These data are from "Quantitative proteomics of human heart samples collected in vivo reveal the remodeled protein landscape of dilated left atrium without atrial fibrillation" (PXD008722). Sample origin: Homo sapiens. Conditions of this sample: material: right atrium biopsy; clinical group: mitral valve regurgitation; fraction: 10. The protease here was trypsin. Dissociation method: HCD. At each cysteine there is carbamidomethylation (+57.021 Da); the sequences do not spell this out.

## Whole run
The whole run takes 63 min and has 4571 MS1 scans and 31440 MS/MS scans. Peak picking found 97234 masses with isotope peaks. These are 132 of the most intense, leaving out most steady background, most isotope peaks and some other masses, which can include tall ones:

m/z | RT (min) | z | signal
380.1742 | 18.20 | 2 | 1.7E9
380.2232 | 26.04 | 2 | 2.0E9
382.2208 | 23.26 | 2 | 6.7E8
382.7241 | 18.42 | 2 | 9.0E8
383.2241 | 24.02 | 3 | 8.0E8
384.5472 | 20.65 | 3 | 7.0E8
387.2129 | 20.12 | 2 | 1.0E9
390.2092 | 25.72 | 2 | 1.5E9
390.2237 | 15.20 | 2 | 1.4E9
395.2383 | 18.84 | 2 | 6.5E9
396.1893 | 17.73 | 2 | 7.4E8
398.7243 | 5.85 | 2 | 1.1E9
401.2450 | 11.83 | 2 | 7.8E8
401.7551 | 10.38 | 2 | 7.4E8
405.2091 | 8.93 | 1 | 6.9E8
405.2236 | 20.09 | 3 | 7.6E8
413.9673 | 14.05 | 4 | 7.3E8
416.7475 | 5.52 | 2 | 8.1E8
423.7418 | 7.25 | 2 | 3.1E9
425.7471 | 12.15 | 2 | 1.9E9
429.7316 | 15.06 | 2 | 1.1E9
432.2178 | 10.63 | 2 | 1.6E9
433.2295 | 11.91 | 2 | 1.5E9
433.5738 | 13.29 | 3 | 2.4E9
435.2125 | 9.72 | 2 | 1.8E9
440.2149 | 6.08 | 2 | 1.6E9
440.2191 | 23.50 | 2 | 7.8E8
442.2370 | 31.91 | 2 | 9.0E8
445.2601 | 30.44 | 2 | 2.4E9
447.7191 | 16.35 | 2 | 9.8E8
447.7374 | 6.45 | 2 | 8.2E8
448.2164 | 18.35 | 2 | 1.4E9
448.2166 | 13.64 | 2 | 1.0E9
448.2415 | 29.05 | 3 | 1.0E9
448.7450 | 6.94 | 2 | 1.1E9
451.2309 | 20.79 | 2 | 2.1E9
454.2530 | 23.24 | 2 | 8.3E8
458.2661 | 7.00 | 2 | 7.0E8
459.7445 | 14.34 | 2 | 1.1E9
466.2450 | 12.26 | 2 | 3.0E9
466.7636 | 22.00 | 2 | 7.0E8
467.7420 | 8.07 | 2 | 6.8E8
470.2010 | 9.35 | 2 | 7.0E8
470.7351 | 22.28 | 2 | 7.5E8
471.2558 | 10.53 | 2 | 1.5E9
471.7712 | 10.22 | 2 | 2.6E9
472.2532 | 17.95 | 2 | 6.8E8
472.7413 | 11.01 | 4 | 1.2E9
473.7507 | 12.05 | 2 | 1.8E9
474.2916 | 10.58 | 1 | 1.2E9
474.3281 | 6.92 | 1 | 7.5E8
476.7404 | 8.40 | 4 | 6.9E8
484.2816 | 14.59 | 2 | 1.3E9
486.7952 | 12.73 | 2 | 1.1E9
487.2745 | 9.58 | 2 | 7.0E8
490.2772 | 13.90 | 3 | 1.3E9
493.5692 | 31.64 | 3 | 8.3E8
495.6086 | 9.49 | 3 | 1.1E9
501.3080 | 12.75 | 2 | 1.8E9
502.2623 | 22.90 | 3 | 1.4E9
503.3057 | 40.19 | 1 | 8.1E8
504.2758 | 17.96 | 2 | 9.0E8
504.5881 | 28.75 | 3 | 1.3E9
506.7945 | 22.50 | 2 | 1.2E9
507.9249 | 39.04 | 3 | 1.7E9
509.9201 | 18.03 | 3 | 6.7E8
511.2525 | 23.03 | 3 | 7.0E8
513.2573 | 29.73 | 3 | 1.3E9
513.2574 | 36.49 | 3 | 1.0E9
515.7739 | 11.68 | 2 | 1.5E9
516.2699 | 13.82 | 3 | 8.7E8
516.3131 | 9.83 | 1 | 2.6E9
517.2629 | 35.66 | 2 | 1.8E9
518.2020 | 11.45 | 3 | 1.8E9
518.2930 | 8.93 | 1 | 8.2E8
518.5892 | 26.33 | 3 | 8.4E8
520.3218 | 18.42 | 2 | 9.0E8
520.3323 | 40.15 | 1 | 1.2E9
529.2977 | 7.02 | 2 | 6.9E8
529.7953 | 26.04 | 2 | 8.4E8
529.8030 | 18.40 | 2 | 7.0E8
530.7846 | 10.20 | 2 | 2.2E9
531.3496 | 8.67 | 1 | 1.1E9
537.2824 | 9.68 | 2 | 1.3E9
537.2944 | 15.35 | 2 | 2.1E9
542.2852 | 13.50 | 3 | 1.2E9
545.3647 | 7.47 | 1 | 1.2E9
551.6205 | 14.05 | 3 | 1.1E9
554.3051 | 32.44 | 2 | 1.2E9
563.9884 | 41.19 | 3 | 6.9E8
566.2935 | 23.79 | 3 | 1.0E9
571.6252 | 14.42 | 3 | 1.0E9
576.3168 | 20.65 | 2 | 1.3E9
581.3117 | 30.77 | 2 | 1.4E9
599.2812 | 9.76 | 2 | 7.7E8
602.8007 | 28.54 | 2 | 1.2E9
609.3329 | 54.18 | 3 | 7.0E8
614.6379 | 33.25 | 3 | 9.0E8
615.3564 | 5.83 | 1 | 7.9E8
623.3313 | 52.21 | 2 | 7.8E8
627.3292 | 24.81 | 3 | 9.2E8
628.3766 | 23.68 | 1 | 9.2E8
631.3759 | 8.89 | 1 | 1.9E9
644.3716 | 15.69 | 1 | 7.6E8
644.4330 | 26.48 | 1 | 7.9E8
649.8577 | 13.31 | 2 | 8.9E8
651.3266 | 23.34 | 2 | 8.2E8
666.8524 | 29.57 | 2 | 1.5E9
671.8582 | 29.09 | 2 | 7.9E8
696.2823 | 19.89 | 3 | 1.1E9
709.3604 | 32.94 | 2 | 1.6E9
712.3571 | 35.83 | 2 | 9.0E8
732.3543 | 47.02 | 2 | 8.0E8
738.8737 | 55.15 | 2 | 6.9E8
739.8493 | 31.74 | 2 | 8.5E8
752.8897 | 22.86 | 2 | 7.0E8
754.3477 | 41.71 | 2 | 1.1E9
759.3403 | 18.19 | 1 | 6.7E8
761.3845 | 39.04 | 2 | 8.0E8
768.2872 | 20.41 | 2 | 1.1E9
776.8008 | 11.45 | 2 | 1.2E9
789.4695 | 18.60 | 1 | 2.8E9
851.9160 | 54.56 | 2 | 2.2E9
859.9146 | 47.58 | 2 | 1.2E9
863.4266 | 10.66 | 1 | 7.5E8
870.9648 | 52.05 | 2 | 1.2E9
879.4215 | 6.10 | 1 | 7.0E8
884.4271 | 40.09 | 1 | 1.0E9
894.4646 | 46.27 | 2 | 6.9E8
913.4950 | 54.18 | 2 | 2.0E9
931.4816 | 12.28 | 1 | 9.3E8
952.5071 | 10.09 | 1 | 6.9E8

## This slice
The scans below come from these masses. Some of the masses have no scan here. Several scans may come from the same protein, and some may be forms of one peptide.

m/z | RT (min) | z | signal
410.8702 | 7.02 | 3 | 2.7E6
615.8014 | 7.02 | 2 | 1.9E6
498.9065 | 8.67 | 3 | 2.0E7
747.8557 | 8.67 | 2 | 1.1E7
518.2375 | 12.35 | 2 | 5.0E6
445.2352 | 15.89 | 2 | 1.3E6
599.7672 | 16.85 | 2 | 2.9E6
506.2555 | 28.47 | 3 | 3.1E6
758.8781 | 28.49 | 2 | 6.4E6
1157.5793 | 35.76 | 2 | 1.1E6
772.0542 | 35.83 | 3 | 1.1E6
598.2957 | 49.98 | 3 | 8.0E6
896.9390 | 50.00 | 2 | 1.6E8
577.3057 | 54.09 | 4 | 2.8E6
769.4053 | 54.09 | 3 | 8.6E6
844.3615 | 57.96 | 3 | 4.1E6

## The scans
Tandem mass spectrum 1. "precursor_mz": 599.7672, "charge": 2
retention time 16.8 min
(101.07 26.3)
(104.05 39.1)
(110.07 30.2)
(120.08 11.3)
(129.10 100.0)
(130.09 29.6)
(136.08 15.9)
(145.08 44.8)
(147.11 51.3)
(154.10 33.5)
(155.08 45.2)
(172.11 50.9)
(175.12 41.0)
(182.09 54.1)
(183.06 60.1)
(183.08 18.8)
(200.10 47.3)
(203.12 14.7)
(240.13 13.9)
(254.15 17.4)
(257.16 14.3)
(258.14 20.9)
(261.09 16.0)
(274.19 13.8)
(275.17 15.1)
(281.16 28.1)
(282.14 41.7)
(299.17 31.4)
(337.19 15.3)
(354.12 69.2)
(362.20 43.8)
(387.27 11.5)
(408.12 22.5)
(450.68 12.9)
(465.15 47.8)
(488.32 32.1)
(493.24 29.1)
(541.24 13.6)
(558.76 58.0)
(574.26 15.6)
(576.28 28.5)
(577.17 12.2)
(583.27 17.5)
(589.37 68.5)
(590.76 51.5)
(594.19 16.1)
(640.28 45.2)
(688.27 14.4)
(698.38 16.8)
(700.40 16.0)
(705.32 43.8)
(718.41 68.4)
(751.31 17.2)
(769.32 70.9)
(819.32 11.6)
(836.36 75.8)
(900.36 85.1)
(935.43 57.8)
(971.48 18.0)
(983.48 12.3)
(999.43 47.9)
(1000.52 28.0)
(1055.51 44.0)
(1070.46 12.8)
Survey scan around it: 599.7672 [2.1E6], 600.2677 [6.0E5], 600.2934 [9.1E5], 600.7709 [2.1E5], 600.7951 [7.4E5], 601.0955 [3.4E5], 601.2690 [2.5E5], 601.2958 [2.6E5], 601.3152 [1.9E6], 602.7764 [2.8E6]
First choice: QAVMEM[Oxidation]MSQK
Posterior probability: 95%
Source protein: Prefoldin subunit 5 (PFDN5, Q99471)
Fragment annotation: 101.07 -> a1, 104.05 -> Imm-M, 129.10 -> y1-18, 130.09 -> y1-17, 147.11 -> y1, 172.11 -> a2, 182.09 -> b2-18, 183.08 -> b2-17, 200.10 -> b2, 257.16 -> y2-18, 258.14 -> y2-17, 261.09 -> internal ME, 275.17 -> y2, 281.16 -> b3-18, 282.14 -> b3-17, 299.17 -> b3, 362.20 -> y3, 408.12 -> internal MEM[Oxidation], 450.68 -> y7(2+), 493.24 -> y4, 541.24 -> b5-18, 576.28 -> y5-64, 590.76 -> precursor-18(2+), 640.28 -> y5, 688.27 -> b6-18, 705.32 -> y6-64, 751.31 -> y6-18, 769.32 -> y6, 819.32 -> b7-18, 836.36 -> y7-64, 900.36 -> y7, 935.43 -> y8-64, 999.43 -> y8, 1070.46 -> y9

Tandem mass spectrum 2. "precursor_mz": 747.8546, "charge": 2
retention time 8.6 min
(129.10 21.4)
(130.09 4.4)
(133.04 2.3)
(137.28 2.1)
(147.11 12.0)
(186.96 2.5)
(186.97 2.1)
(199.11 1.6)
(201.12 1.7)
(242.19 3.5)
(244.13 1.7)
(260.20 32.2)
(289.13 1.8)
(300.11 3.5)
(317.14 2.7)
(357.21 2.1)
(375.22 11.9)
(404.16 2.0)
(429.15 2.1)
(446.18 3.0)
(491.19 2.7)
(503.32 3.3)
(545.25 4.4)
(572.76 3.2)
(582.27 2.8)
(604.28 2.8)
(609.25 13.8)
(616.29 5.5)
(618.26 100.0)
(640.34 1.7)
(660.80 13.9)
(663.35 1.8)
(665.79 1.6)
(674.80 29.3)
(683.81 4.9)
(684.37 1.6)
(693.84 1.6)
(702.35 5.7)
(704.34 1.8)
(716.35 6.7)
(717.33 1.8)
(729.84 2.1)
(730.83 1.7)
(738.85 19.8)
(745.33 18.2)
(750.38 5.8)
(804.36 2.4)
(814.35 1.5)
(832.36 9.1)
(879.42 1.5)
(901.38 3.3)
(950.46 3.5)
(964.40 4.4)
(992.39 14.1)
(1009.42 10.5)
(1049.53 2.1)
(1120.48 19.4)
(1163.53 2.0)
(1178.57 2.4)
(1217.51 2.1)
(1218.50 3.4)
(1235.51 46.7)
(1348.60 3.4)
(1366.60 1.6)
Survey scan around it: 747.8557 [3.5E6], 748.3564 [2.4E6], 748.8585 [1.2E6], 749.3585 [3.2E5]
First choice: CREVAESCKDIK
Posterior probability: 99%
Source protein: Isocitrate dehydrogenase [NAD] subunit alpha, mitochondrial (IDH3A, P50213)
Fragment annotation: 129.10 -> y1-18, 130.09 -> y1-17, 133.04 -> a1, 147.11 -> y1, 242.19 -> y2-18, 244.13 -> internal KD, 260.20 -> y2, 289.13 -> internal CK, 300.11 -> b2-17, 317.14 -> b2, 357.21 -> y3-18, 375.22 -> y3, 404.16 -> internal CKD, 429.15 -> b3-17, 446.18 -> b3, 491.19 -> internal SCKD, 503.32 -> y4, 545.25 -> b4, 609.25 -> b10-18(2+), 616.29 -> b5, 618.26 -> b10(2+), 663.35 -> y5, 665.79 -> b11-18(2+), 674.80 -> b11(2+), 717.33 -> a6, 738.85 -> precursor-18(2+), 745.33 -> b6, 750.38 -> y6, 804.36 -> a7, 814.35 -> b7-18, 832.36 -> b7, 879.42 -> y7, 950.46 -> y8, 964.40 -> a8, 992.39 -> b8, 1049.53 -> y9, 1120.48 -> b9, 1178.57 -> y10, 1217.51 -> b10-18, 1218.50 -> b10-17, 1235.51 -> b10, 1348.60 -> b11

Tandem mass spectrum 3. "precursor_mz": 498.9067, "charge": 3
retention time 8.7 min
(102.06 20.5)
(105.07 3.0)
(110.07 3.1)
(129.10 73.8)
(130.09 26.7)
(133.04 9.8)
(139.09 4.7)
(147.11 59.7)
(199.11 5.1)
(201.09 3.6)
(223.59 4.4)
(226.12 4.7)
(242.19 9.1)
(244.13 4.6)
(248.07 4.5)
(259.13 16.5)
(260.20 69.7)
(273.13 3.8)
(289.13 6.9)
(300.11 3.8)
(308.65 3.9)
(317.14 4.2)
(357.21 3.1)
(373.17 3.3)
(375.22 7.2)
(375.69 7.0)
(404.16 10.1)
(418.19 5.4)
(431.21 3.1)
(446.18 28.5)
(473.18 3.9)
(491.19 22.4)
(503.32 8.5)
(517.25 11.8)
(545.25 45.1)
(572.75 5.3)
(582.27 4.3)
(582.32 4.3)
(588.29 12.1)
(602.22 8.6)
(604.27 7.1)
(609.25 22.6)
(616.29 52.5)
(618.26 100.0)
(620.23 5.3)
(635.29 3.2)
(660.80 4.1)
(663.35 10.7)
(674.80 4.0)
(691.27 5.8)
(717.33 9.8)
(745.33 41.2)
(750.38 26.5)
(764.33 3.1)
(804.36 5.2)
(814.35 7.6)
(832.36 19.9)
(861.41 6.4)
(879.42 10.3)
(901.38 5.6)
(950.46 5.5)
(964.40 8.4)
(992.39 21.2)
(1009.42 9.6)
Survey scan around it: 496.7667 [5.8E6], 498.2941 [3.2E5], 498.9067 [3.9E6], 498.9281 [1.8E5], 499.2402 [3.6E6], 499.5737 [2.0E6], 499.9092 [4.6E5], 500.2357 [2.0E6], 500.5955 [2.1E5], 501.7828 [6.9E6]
The same neutral mass as scan 2, at another charge and at about the same time. Recurring here: that scan's y1, y2, y3, y4, y5, y6, y7 and y8.
First choice: CREVAESCKDIK
Posterior probability: 99%
Source protein: Isocitrate dehydrogenase [NAD] subunit alpha, mitochondrial (IDH3A, P50213)
Fragment annotation: 102.06 -> Imm-E, 129.10 -> y1-18, 130.09 -> y1-17, 133.04 -> a1, 147.11 -> y1, 201.09 -> internal AE, 223.59 -> b3(2+), 242.19 -> y2-18, 244.13 -> internal KD, 248.07 -> internal SC, 260.20 -> y2, 273.13 -> b4(2+), 289.13 -> internal CK, 300.11 -> b2-17, 308.65 -> b5(2+), 317.14 -> b2, 357.21 -> y3-18, 373.17 -> b6(2+), 375.22 -> y3, 375.69 -> y6(2+), 404.16 -> internal CKD, 418.19 -> a3, 431.21 -> y7-18(2+), 446.18 -> b3, 491.19 -> internal SCKD, 503.32 -> y4, 517.25 -> a4, 545.25 -> b4, 588.29 -> a5, 609.25 -> b10-18(2+), 616.29 -> b5, 618.26 -> b10(2+), 663.35 -> y5, 674.80 -> b11(2+), 717.33 -> a6, 745.33 -> b6, 750.38 -> y6, 804.36 -> a7, 814.35 -> b7-18, 832.36 -> b7, 861.41 -> y7-18, 879.42 -> y7, 950.46 -> y8, 964.40 -> a8, 992.39 -> b8

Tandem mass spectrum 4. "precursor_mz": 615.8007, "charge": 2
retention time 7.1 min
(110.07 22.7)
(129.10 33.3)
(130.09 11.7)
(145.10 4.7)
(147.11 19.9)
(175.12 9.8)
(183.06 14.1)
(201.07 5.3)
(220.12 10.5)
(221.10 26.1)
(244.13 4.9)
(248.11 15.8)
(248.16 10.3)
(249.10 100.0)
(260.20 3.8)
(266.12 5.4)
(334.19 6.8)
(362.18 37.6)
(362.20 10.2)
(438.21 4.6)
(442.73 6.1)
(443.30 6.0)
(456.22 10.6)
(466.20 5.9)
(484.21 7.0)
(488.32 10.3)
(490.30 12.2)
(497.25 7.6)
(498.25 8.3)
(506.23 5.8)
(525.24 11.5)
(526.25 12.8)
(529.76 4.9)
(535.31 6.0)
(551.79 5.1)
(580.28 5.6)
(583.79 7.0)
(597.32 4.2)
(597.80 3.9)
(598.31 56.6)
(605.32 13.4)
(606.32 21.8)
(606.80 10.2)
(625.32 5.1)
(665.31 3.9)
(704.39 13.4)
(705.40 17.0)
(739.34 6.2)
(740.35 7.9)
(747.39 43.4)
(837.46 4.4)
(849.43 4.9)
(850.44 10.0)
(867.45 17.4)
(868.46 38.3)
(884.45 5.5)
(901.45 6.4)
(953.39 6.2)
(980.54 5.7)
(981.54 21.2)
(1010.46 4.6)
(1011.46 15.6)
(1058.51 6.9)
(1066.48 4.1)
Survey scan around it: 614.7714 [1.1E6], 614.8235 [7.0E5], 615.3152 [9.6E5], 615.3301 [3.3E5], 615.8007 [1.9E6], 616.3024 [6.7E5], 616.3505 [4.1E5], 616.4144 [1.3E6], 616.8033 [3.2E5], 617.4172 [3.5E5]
First choice: ATSSHPN[Deamidated]STSLK
Posterior probability: 95%
Source protein: E3 ubiquitin/ISG15 ligase TRIM25 (TRIM25, Q14258)
Fragment annotation: 110.07 -> Imm-H, 129.10 -> y1-18, 130.09 -> y1-17, 145.10 -> a2, 147.11 -> y1, 260.20 -> y2, 442.73 -> y8(2+), 456.22 -> a5, 466.20 -> b5-18, 484.21 -> b5, 529.76 -> y10(2+), 535.31 -> y5, 580.28 -> y11(2+), 606.80 -> precursor-18(2+), 747.39 -> y7, 884.45 -> y8, 953.39 -> b10-18, 1058.51 -> y10, 1066.48 -> b11-18

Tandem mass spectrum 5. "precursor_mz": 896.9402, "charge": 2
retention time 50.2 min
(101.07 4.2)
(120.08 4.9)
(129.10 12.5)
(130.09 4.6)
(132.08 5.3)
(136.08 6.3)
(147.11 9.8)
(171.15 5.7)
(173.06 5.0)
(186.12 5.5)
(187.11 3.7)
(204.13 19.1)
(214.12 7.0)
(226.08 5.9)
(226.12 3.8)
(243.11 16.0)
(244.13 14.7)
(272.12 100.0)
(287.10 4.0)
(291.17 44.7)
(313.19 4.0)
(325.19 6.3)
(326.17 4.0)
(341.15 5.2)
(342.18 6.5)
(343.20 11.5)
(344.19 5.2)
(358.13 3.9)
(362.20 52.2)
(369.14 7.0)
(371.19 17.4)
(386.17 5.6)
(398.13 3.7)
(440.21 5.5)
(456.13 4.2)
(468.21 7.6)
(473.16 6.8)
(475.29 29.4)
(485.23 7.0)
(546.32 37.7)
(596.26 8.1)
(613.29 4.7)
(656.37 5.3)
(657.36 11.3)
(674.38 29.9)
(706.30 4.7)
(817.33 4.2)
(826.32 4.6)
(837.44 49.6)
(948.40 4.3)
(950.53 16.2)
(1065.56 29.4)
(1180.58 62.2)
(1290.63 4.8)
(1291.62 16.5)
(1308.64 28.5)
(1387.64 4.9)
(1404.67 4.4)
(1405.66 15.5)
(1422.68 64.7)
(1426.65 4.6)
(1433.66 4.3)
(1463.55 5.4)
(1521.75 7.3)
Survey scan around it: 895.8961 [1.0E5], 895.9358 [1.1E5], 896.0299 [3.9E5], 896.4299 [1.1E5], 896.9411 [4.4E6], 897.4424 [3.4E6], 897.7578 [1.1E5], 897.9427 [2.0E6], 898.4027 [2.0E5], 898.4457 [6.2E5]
First choice: GDVVNQDDLYQALASGK
Posterior probability: 99%
Source protein: Glyoxylate reductase/hydroxypyruvate reductase (GRHPR, Q9UBQ7)
Fragment annotation: 101.07 -> Imm-Q, 129.10 -> y1-18, 130.09 -> y1-17, 136.08 -> Imm-Y, 147.11 -> y1, 173.06 -> b2, 186.12 -> y2-18, 187.11 -> y2-17, 204.13 -> y2, 214.12 -> internal VN, 243.11 -> internal NQ, 244.13 -> a3, 272.12 -> b3, 291.17 -> y3, 313.19 -> internal VVN, 342.18 -> internal VNQ, 343.20 -> a4, 344.19 -> y4-18, 358.13 -> internal NQD, 362.20 -> y4, 371.19 -> b4, 468.21 -> b5-17, 473.16 -> internal NQDD, 475.29 -> y5, 485.23 -> b5, 546.32 -> y6, 596.26 -> b6-17, 613.29 -> b6, 656.37 -> y7-18, 657.36 -> y7-17, 674.38 -> y7, 826.32 -> b8-17, 837.44 -> y8, 950.53 -> y9, 1065.56 -> y10, 1180.58 -> y11, 1290.63 -> y12-18, 1291.62 -> y12-17, 1308.64 -> y12, 1404.67 -> y13-18, 1405.66 -> y13-17, 1422.68 -> y13, 1521.75 -> y14

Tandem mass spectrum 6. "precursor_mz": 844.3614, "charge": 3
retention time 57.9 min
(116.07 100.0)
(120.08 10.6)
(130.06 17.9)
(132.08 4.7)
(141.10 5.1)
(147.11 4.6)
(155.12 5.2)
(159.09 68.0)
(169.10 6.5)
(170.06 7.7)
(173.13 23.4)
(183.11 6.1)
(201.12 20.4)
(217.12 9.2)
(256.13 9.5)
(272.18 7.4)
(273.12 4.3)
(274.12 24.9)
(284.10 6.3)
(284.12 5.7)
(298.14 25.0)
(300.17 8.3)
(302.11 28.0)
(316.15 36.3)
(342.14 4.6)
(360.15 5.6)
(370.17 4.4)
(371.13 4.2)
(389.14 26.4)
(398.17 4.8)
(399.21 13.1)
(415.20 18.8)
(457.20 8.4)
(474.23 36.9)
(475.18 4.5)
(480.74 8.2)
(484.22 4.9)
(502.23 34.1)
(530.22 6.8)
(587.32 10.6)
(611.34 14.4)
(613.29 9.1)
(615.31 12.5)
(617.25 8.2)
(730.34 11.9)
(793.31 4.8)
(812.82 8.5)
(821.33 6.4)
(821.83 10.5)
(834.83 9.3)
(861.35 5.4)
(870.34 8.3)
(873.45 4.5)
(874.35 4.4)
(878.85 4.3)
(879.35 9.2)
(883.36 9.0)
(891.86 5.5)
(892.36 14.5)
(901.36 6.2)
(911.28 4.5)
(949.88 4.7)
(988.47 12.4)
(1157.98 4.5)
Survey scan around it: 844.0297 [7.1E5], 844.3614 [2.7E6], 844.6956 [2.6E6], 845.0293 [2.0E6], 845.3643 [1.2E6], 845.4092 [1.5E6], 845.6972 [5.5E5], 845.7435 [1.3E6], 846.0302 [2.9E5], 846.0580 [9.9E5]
First choice: none found

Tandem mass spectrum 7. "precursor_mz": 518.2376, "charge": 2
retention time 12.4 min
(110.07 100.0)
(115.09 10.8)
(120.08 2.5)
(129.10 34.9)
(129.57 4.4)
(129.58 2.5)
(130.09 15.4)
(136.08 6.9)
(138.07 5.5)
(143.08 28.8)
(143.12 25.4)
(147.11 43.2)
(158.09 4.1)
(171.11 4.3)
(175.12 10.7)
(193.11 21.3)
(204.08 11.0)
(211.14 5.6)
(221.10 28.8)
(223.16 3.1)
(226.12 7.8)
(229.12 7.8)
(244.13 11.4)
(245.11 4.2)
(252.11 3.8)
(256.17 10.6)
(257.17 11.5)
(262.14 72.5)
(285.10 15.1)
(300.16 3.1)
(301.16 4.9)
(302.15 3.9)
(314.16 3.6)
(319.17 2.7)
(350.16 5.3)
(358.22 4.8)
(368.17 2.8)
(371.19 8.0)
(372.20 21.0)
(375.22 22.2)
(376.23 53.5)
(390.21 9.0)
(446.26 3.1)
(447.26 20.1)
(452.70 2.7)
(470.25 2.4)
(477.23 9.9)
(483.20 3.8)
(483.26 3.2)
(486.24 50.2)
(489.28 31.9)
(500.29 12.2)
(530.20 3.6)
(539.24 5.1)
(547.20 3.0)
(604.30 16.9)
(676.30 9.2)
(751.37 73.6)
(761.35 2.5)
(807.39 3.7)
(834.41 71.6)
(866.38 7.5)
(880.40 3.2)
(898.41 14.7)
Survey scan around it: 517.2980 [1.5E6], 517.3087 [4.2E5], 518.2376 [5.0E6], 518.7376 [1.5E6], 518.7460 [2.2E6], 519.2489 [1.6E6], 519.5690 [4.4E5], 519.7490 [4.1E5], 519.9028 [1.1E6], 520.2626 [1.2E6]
First choice: HM[Oxidation]FDVASGR
Posterior probability: 99%
Source protein: Spermatogenesis-associated protein 20 (SPATA20, Q8TB22)
Fragment annotation: 110.07 -> Imm-H, 120.08 -> Imm-F, 158.09 -> y1-17, 175.12 -> y1, 221.10 -> b2-64, 285.10 -> b2, 301.16 -> y3-18, 302.15 -> y3-17, 319.17 -> y3, 368.17 -> b3-64, 372.20 -> y4-18, 390.21 -> y4, 483.20 -> b4-64, 486.24 -> precursor-64(2+), 489.28 -> y5, 547.20 -> b4, 604.30 -> y6, 751.37 -> y7, 834.41 -> y8-64, 880.40 -> y8-18, 898.41 -> y8

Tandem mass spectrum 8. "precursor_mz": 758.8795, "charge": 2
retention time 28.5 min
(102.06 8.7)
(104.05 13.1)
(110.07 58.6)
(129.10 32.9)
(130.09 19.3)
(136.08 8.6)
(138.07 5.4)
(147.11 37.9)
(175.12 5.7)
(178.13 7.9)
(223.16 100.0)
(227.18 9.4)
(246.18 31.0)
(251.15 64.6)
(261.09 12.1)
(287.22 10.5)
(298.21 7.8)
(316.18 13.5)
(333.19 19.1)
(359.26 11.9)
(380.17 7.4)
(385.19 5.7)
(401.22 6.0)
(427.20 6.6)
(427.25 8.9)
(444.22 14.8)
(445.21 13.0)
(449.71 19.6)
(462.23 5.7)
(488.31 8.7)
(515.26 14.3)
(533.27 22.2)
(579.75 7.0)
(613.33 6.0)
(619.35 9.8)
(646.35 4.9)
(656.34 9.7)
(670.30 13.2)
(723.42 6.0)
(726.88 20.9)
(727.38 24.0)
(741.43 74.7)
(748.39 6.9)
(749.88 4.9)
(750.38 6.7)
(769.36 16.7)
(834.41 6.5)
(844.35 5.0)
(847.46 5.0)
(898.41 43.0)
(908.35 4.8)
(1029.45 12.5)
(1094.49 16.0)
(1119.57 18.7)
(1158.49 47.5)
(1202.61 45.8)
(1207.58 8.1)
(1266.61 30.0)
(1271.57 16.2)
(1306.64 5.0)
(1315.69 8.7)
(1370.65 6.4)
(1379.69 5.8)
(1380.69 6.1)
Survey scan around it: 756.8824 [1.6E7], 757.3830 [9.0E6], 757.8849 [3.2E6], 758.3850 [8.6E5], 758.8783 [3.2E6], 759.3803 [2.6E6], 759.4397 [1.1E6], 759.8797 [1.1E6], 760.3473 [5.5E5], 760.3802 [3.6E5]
First choice: HIM[Oxidation]GSQVEMEIVK
Posterior probability: 99%
Source protein: Leiomodin-2 (LMOD2, Q6P5Q4)
Fragment annotation: 102.06 -> Imm-E, 104.05 -> Imm-M, 110.07 -> Imm-H, 129.10 -> y1-18, 130.09 -> y1-17, 147.11 -> y1, 223.16 -> a2, 246.18 -> y2, 251.15 -> b2, 261.09 -> internal EM, 359.26 -> y3, 380.17 -> b3-18, 385.19 -> b7(2+), 449.71 -> b8(2+), 488.31 -> y4, 579.75 -> b10(2+), 619.35 -> y5, 670.30 -> b6, 726.88 -> precursor-64(2+), 727.38 -> precursor-64(2+) isotope, 748.39 -> y6, 749.88 -> precursor-18(2+), 750.38 -> precursor-18(2+) isotope, 769.36 -> b7, 834.41 -> b8-64, 847.46 -> y7, 898.41 -> b8, 1029.45 -> b9, 1094.49 -> b10-64, 1119.57 -> y10, 1158.49 -> b10, 1202.61 -> y11-64, 1207.58 -> b11-64, 1266.61 -> y11, 1271.57 -> b11, 1306.64 -> b12-64, 1315.69 -> y12-64, 1370.65 -> b12, 1379.69 -> y12, 1380.69 -> y12 isotope

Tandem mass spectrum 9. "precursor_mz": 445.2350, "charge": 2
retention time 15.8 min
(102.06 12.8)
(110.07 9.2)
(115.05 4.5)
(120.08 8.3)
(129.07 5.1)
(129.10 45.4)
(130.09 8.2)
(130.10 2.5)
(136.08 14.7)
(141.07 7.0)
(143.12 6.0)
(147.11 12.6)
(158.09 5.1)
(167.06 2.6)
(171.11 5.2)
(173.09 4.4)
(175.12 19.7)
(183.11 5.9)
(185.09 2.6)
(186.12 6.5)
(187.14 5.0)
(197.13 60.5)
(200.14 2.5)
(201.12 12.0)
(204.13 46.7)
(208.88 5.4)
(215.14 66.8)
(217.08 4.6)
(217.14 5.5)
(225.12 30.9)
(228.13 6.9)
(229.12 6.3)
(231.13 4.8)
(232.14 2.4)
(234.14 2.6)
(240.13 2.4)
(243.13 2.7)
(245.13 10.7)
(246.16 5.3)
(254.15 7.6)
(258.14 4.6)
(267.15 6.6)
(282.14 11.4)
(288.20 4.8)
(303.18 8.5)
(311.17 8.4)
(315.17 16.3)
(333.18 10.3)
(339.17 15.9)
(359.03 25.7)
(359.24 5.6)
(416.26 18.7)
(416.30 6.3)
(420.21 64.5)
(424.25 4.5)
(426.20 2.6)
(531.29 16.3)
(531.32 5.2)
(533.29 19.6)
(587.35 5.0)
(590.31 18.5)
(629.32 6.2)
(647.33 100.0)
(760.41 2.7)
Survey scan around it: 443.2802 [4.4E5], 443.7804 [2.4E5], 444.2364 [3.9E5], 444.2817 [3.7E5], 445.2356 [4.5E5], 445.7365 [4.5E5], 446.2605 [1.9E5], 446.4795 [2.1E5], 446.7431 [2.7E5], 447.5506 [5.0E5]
First choice: ELGGLSEGK
Posterior probability: 99%
Source protein: Prostaglandin reductase 3 (PTGR3, Q8N4Q0)
Fragment annotation: 102.06 -> a1, 115.05 -> internal GG, 129.10 -> y1-18, 130.09 -> y1-17, 143.12 -> internal LG-28, 147.11 -> y1, 171.11 -> internal LG, 183.11 -> internal LS-18, 186.12 -> y2-18, 201.12 -> internal LS, 204.13 -> y2, 215.14 -> a2, 217.08 -> internal SE, 225.12 -> b2-18, 228.13 -> internal LGG, 243.13 -> b2, 258.14 -> y5-18(2+), 267.15 -> y5(2+), 282.14 -> b3-18, 315.17 -> y3-18, 333.18 -> y3, 339.17 -> b4-18, 420.21 -> y4, 533.29 -> y5, 590.31 -> y6, 629.32 -> y7-18, 647.33 -> y7, 760.41 -> y8

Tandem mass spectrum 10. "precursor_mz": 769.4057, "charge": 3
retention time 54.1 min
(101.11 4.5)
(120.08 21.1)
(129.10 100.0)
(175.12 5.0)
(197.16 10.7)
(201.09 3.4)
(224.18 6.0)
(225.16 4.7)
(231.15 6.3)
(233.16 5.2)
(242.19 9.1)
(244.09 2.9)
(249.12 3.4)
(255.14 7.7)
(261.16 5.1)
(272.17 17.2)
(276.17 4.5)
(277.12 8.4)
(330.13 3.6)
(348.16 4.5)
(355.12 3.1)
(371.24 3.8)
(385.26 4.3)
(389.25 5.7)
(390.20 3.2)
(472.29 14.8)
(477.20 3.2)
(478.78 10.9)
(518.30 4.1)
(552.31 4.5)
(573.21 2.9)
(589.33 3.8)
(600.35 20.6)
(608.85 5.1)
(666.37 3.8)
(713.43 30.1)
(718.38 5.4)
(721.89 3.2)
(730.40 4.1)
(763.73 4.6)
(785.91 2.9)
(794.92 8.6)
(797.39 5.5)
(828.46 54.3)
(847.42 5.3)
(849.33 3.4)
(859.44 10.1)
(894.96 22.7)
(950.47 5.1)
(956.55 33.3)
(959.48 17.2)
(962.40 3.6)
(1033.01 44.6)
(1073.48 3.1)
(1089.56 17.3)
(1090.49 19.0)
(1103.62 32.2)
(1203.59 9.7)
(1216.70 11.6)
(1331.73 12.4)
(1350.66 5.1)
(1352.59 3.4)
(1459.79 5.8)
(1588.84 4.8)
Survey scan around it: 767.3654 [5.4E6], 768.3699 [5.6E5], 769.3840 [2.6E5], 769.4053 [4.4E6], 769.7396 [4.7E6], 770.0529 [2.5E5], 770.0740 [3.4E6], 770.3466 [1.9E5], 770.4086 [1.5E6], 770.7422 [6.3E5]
First choice: KLFEAEEQDLFKDIQSLPR
Posterior probability: 99%
Source protein: EH domain-containing protein 1 (EHD1, Q9H4M9)
Fragment annotation: 101.11 -> a1, 120.08 -> Imm-F, 175.12 -> y1, 201.09 -> internal EA, 224.18 -> b2-18, 225.16 -> b2-17, 233.16 -> internal LF-28, 242.19 -> b2, 244.09 -> internal QD, 249.12 -> internal FE-28, 255.14 -> y2-17, 261.16 -> internal LF, 272.17 -> y2, 276.17 -> internal FK, 277.12 -> internal FE, 330.13 -> internal EAE, 348.16 -> internal FEA, 371.24 -> b3-18, 385.26 -> y3, 389.25 -> b3, 390.20 -> internal LFE, 472.29 -> y4, 477.20 -> internal FEAE, 478.78 -> y8(2+), 518.30 -> b4, 552.31 -> y9(2+), 589.33 -> b5, 600.35 -> y5, 608.85 -> y10(2+), 666.37 -> y11(2+), 713.43 -> y6, 718.38 -> b6, 721.89 -> y12-17(2+), 730.40 -> y12(2+), 763.73 -> precursor-17(3+), 785.91 -> y13-18(2+), 794.92 -> y13(2+), 797.39 -> b13(2+), 828.46 -> y7, 847.42 -> b7, 859.44 -> y14(2+), 894.96 -> y15(2+), 950.47 -> y16-18(2+), 956.55 -> y8, 959.48 -> y16(2+), 1033.01 -> y17(2+), 1073.48 -> b9-17, 1089.56 -> y18(2+), 1090.49 -> b9, 1103.62 -> y9, 1203.59 -> b10, 1216.70 -> y10, 1331.73 -> y11, 1350.66 -> b11, 1459.79 -> y12, 1588.84 -> y13

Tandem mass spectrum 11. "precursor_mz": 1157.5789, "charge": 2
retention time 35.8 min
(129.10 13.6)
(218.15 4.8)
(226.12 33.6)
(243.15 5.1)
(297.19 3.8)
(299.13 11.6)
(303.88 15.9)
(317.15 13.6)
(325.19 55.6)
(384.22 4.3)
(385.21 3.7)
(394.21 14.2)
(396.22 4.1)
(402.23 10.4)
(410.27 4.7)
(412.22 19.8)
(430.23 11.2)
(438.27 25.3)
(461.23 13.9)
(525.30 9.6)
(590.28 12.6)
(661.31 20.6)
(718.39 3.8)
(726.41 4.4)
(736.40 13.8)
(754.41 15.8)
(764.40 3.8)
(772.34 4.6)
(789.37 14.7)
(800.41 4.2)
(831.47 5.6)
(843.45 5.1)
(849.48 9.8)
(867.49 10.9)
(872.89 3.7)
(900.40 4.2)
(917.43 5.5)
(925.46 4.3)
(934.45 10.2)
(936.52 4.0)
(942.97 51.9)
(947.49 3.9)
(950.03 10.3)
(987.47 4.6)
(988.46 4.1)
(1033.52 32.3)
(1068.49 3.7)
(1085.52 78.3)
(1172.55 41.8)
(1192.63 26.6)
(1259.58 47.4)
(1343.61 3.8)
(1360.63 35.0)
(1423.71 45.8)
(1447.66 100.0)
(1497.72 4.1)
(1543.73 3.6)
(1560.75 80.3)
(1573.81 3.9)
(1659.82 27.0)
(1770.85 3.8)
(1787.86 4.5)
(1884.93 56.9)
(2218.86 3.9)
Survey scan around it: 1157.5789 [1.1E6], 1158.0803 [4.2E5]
First choice: LGSTAPQVLSTSSPAQQAENEAK
Posterior probability: 99%
Source protein: NSFL1 cofactor p47 (NSFL1C, Q9UNZ2)
Fragment annotation: 129.10 -> y1-18, 218.15 -> y2, 226.12 -> internal PQ, 317.15 -> internal GSTA, 325.19 -> internal PQV, 396.22 -> internal APQV, 402.23 -> a5, 412.22 -> b5-18, 430.23 -> b5, 438.27 -> internal PQVL, 461.23 -> y4, 525.30 -> internal PQVLS, 590.28 -> y5, 661.31 -> y6, 726.41 -> a8, 736.40 -> b8-18, 754.41 -> b8, 772.34 -> y7-17, 789.37 -> y7, 849.48 -> b9-18, 867.49 -> b9, 900.40 -> y8-17, 917.43 -> y8, 934.45 -> y18-17(2+), 936.52 -> b10-18, 942.97 -> y18(2+), 988.46 -> y9, 1068.49 -> y10-17, 1085.52 -> y10, 1172.55 -> y11, 1259.58 -> y12, 1343.61 -> y13-17, 1360.63 -> y13, 1447.66 -> y14, 1543.73 -> y15-17, 1560.75 -> y15, 1659.82 -> y16, 1770.85 -> y17-17, 1787.86 -> y17, 1884.93 -> y18

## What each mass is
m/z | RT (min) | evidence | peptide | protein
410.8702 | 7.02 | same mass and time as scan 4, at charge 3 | ATSSHPN[Deamidated]STSLK | TRIM25
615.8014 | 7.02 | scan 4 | ATSSHPN[Deamidated]STSLK | TRIM25
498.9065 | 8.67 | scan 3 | CREVAESCKDIK | IDH3A
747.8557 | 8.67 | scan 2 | CREVAESCKDIK | IDH3A
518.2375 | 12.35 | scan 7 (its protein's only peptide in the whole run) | HM[Oxidation]FDVASGR | SPATA20 (rests on one peptide)
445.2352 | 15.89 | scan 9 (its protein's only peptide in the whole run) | ELGGLSEGK | PTGR3 (rests on one peptide)
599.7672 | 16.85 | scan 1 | QAVMEM[Oxidation]MSQK | PFDN5
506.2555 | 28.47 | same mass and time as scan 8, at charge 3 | HIM[Oxidation]GSQVEMEIVK | LMOD2
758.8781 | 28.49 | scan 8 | HIM[Oxidation]GSQVEMEIVK | LMOD2
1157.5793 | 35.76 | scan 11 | LGSTAPQVLSTSSPAQQAENEAK | NSFL1C
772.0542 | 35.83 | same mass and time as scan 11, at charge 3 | LGSTAPQVLSTSSPAQQAENEAK | NSFL1C
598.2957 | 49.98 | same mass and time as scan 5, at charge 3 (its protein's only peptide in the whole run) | GDVVNQDDLYQALASGK | GRHPR (rests on one peptide)
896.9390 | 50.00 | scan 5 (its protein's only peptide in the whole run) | GDVVNQDDLYQALASGK | GRHPR (rests on one peptide)
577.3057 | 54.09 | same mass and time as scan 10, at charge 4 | KLFEAEEQDLFKDIQSLPR | EHD1
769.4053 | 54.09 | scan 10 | KLFEAEEQDLFKDIQSLPR | EHD1
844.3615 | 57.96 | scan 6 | unassigned | -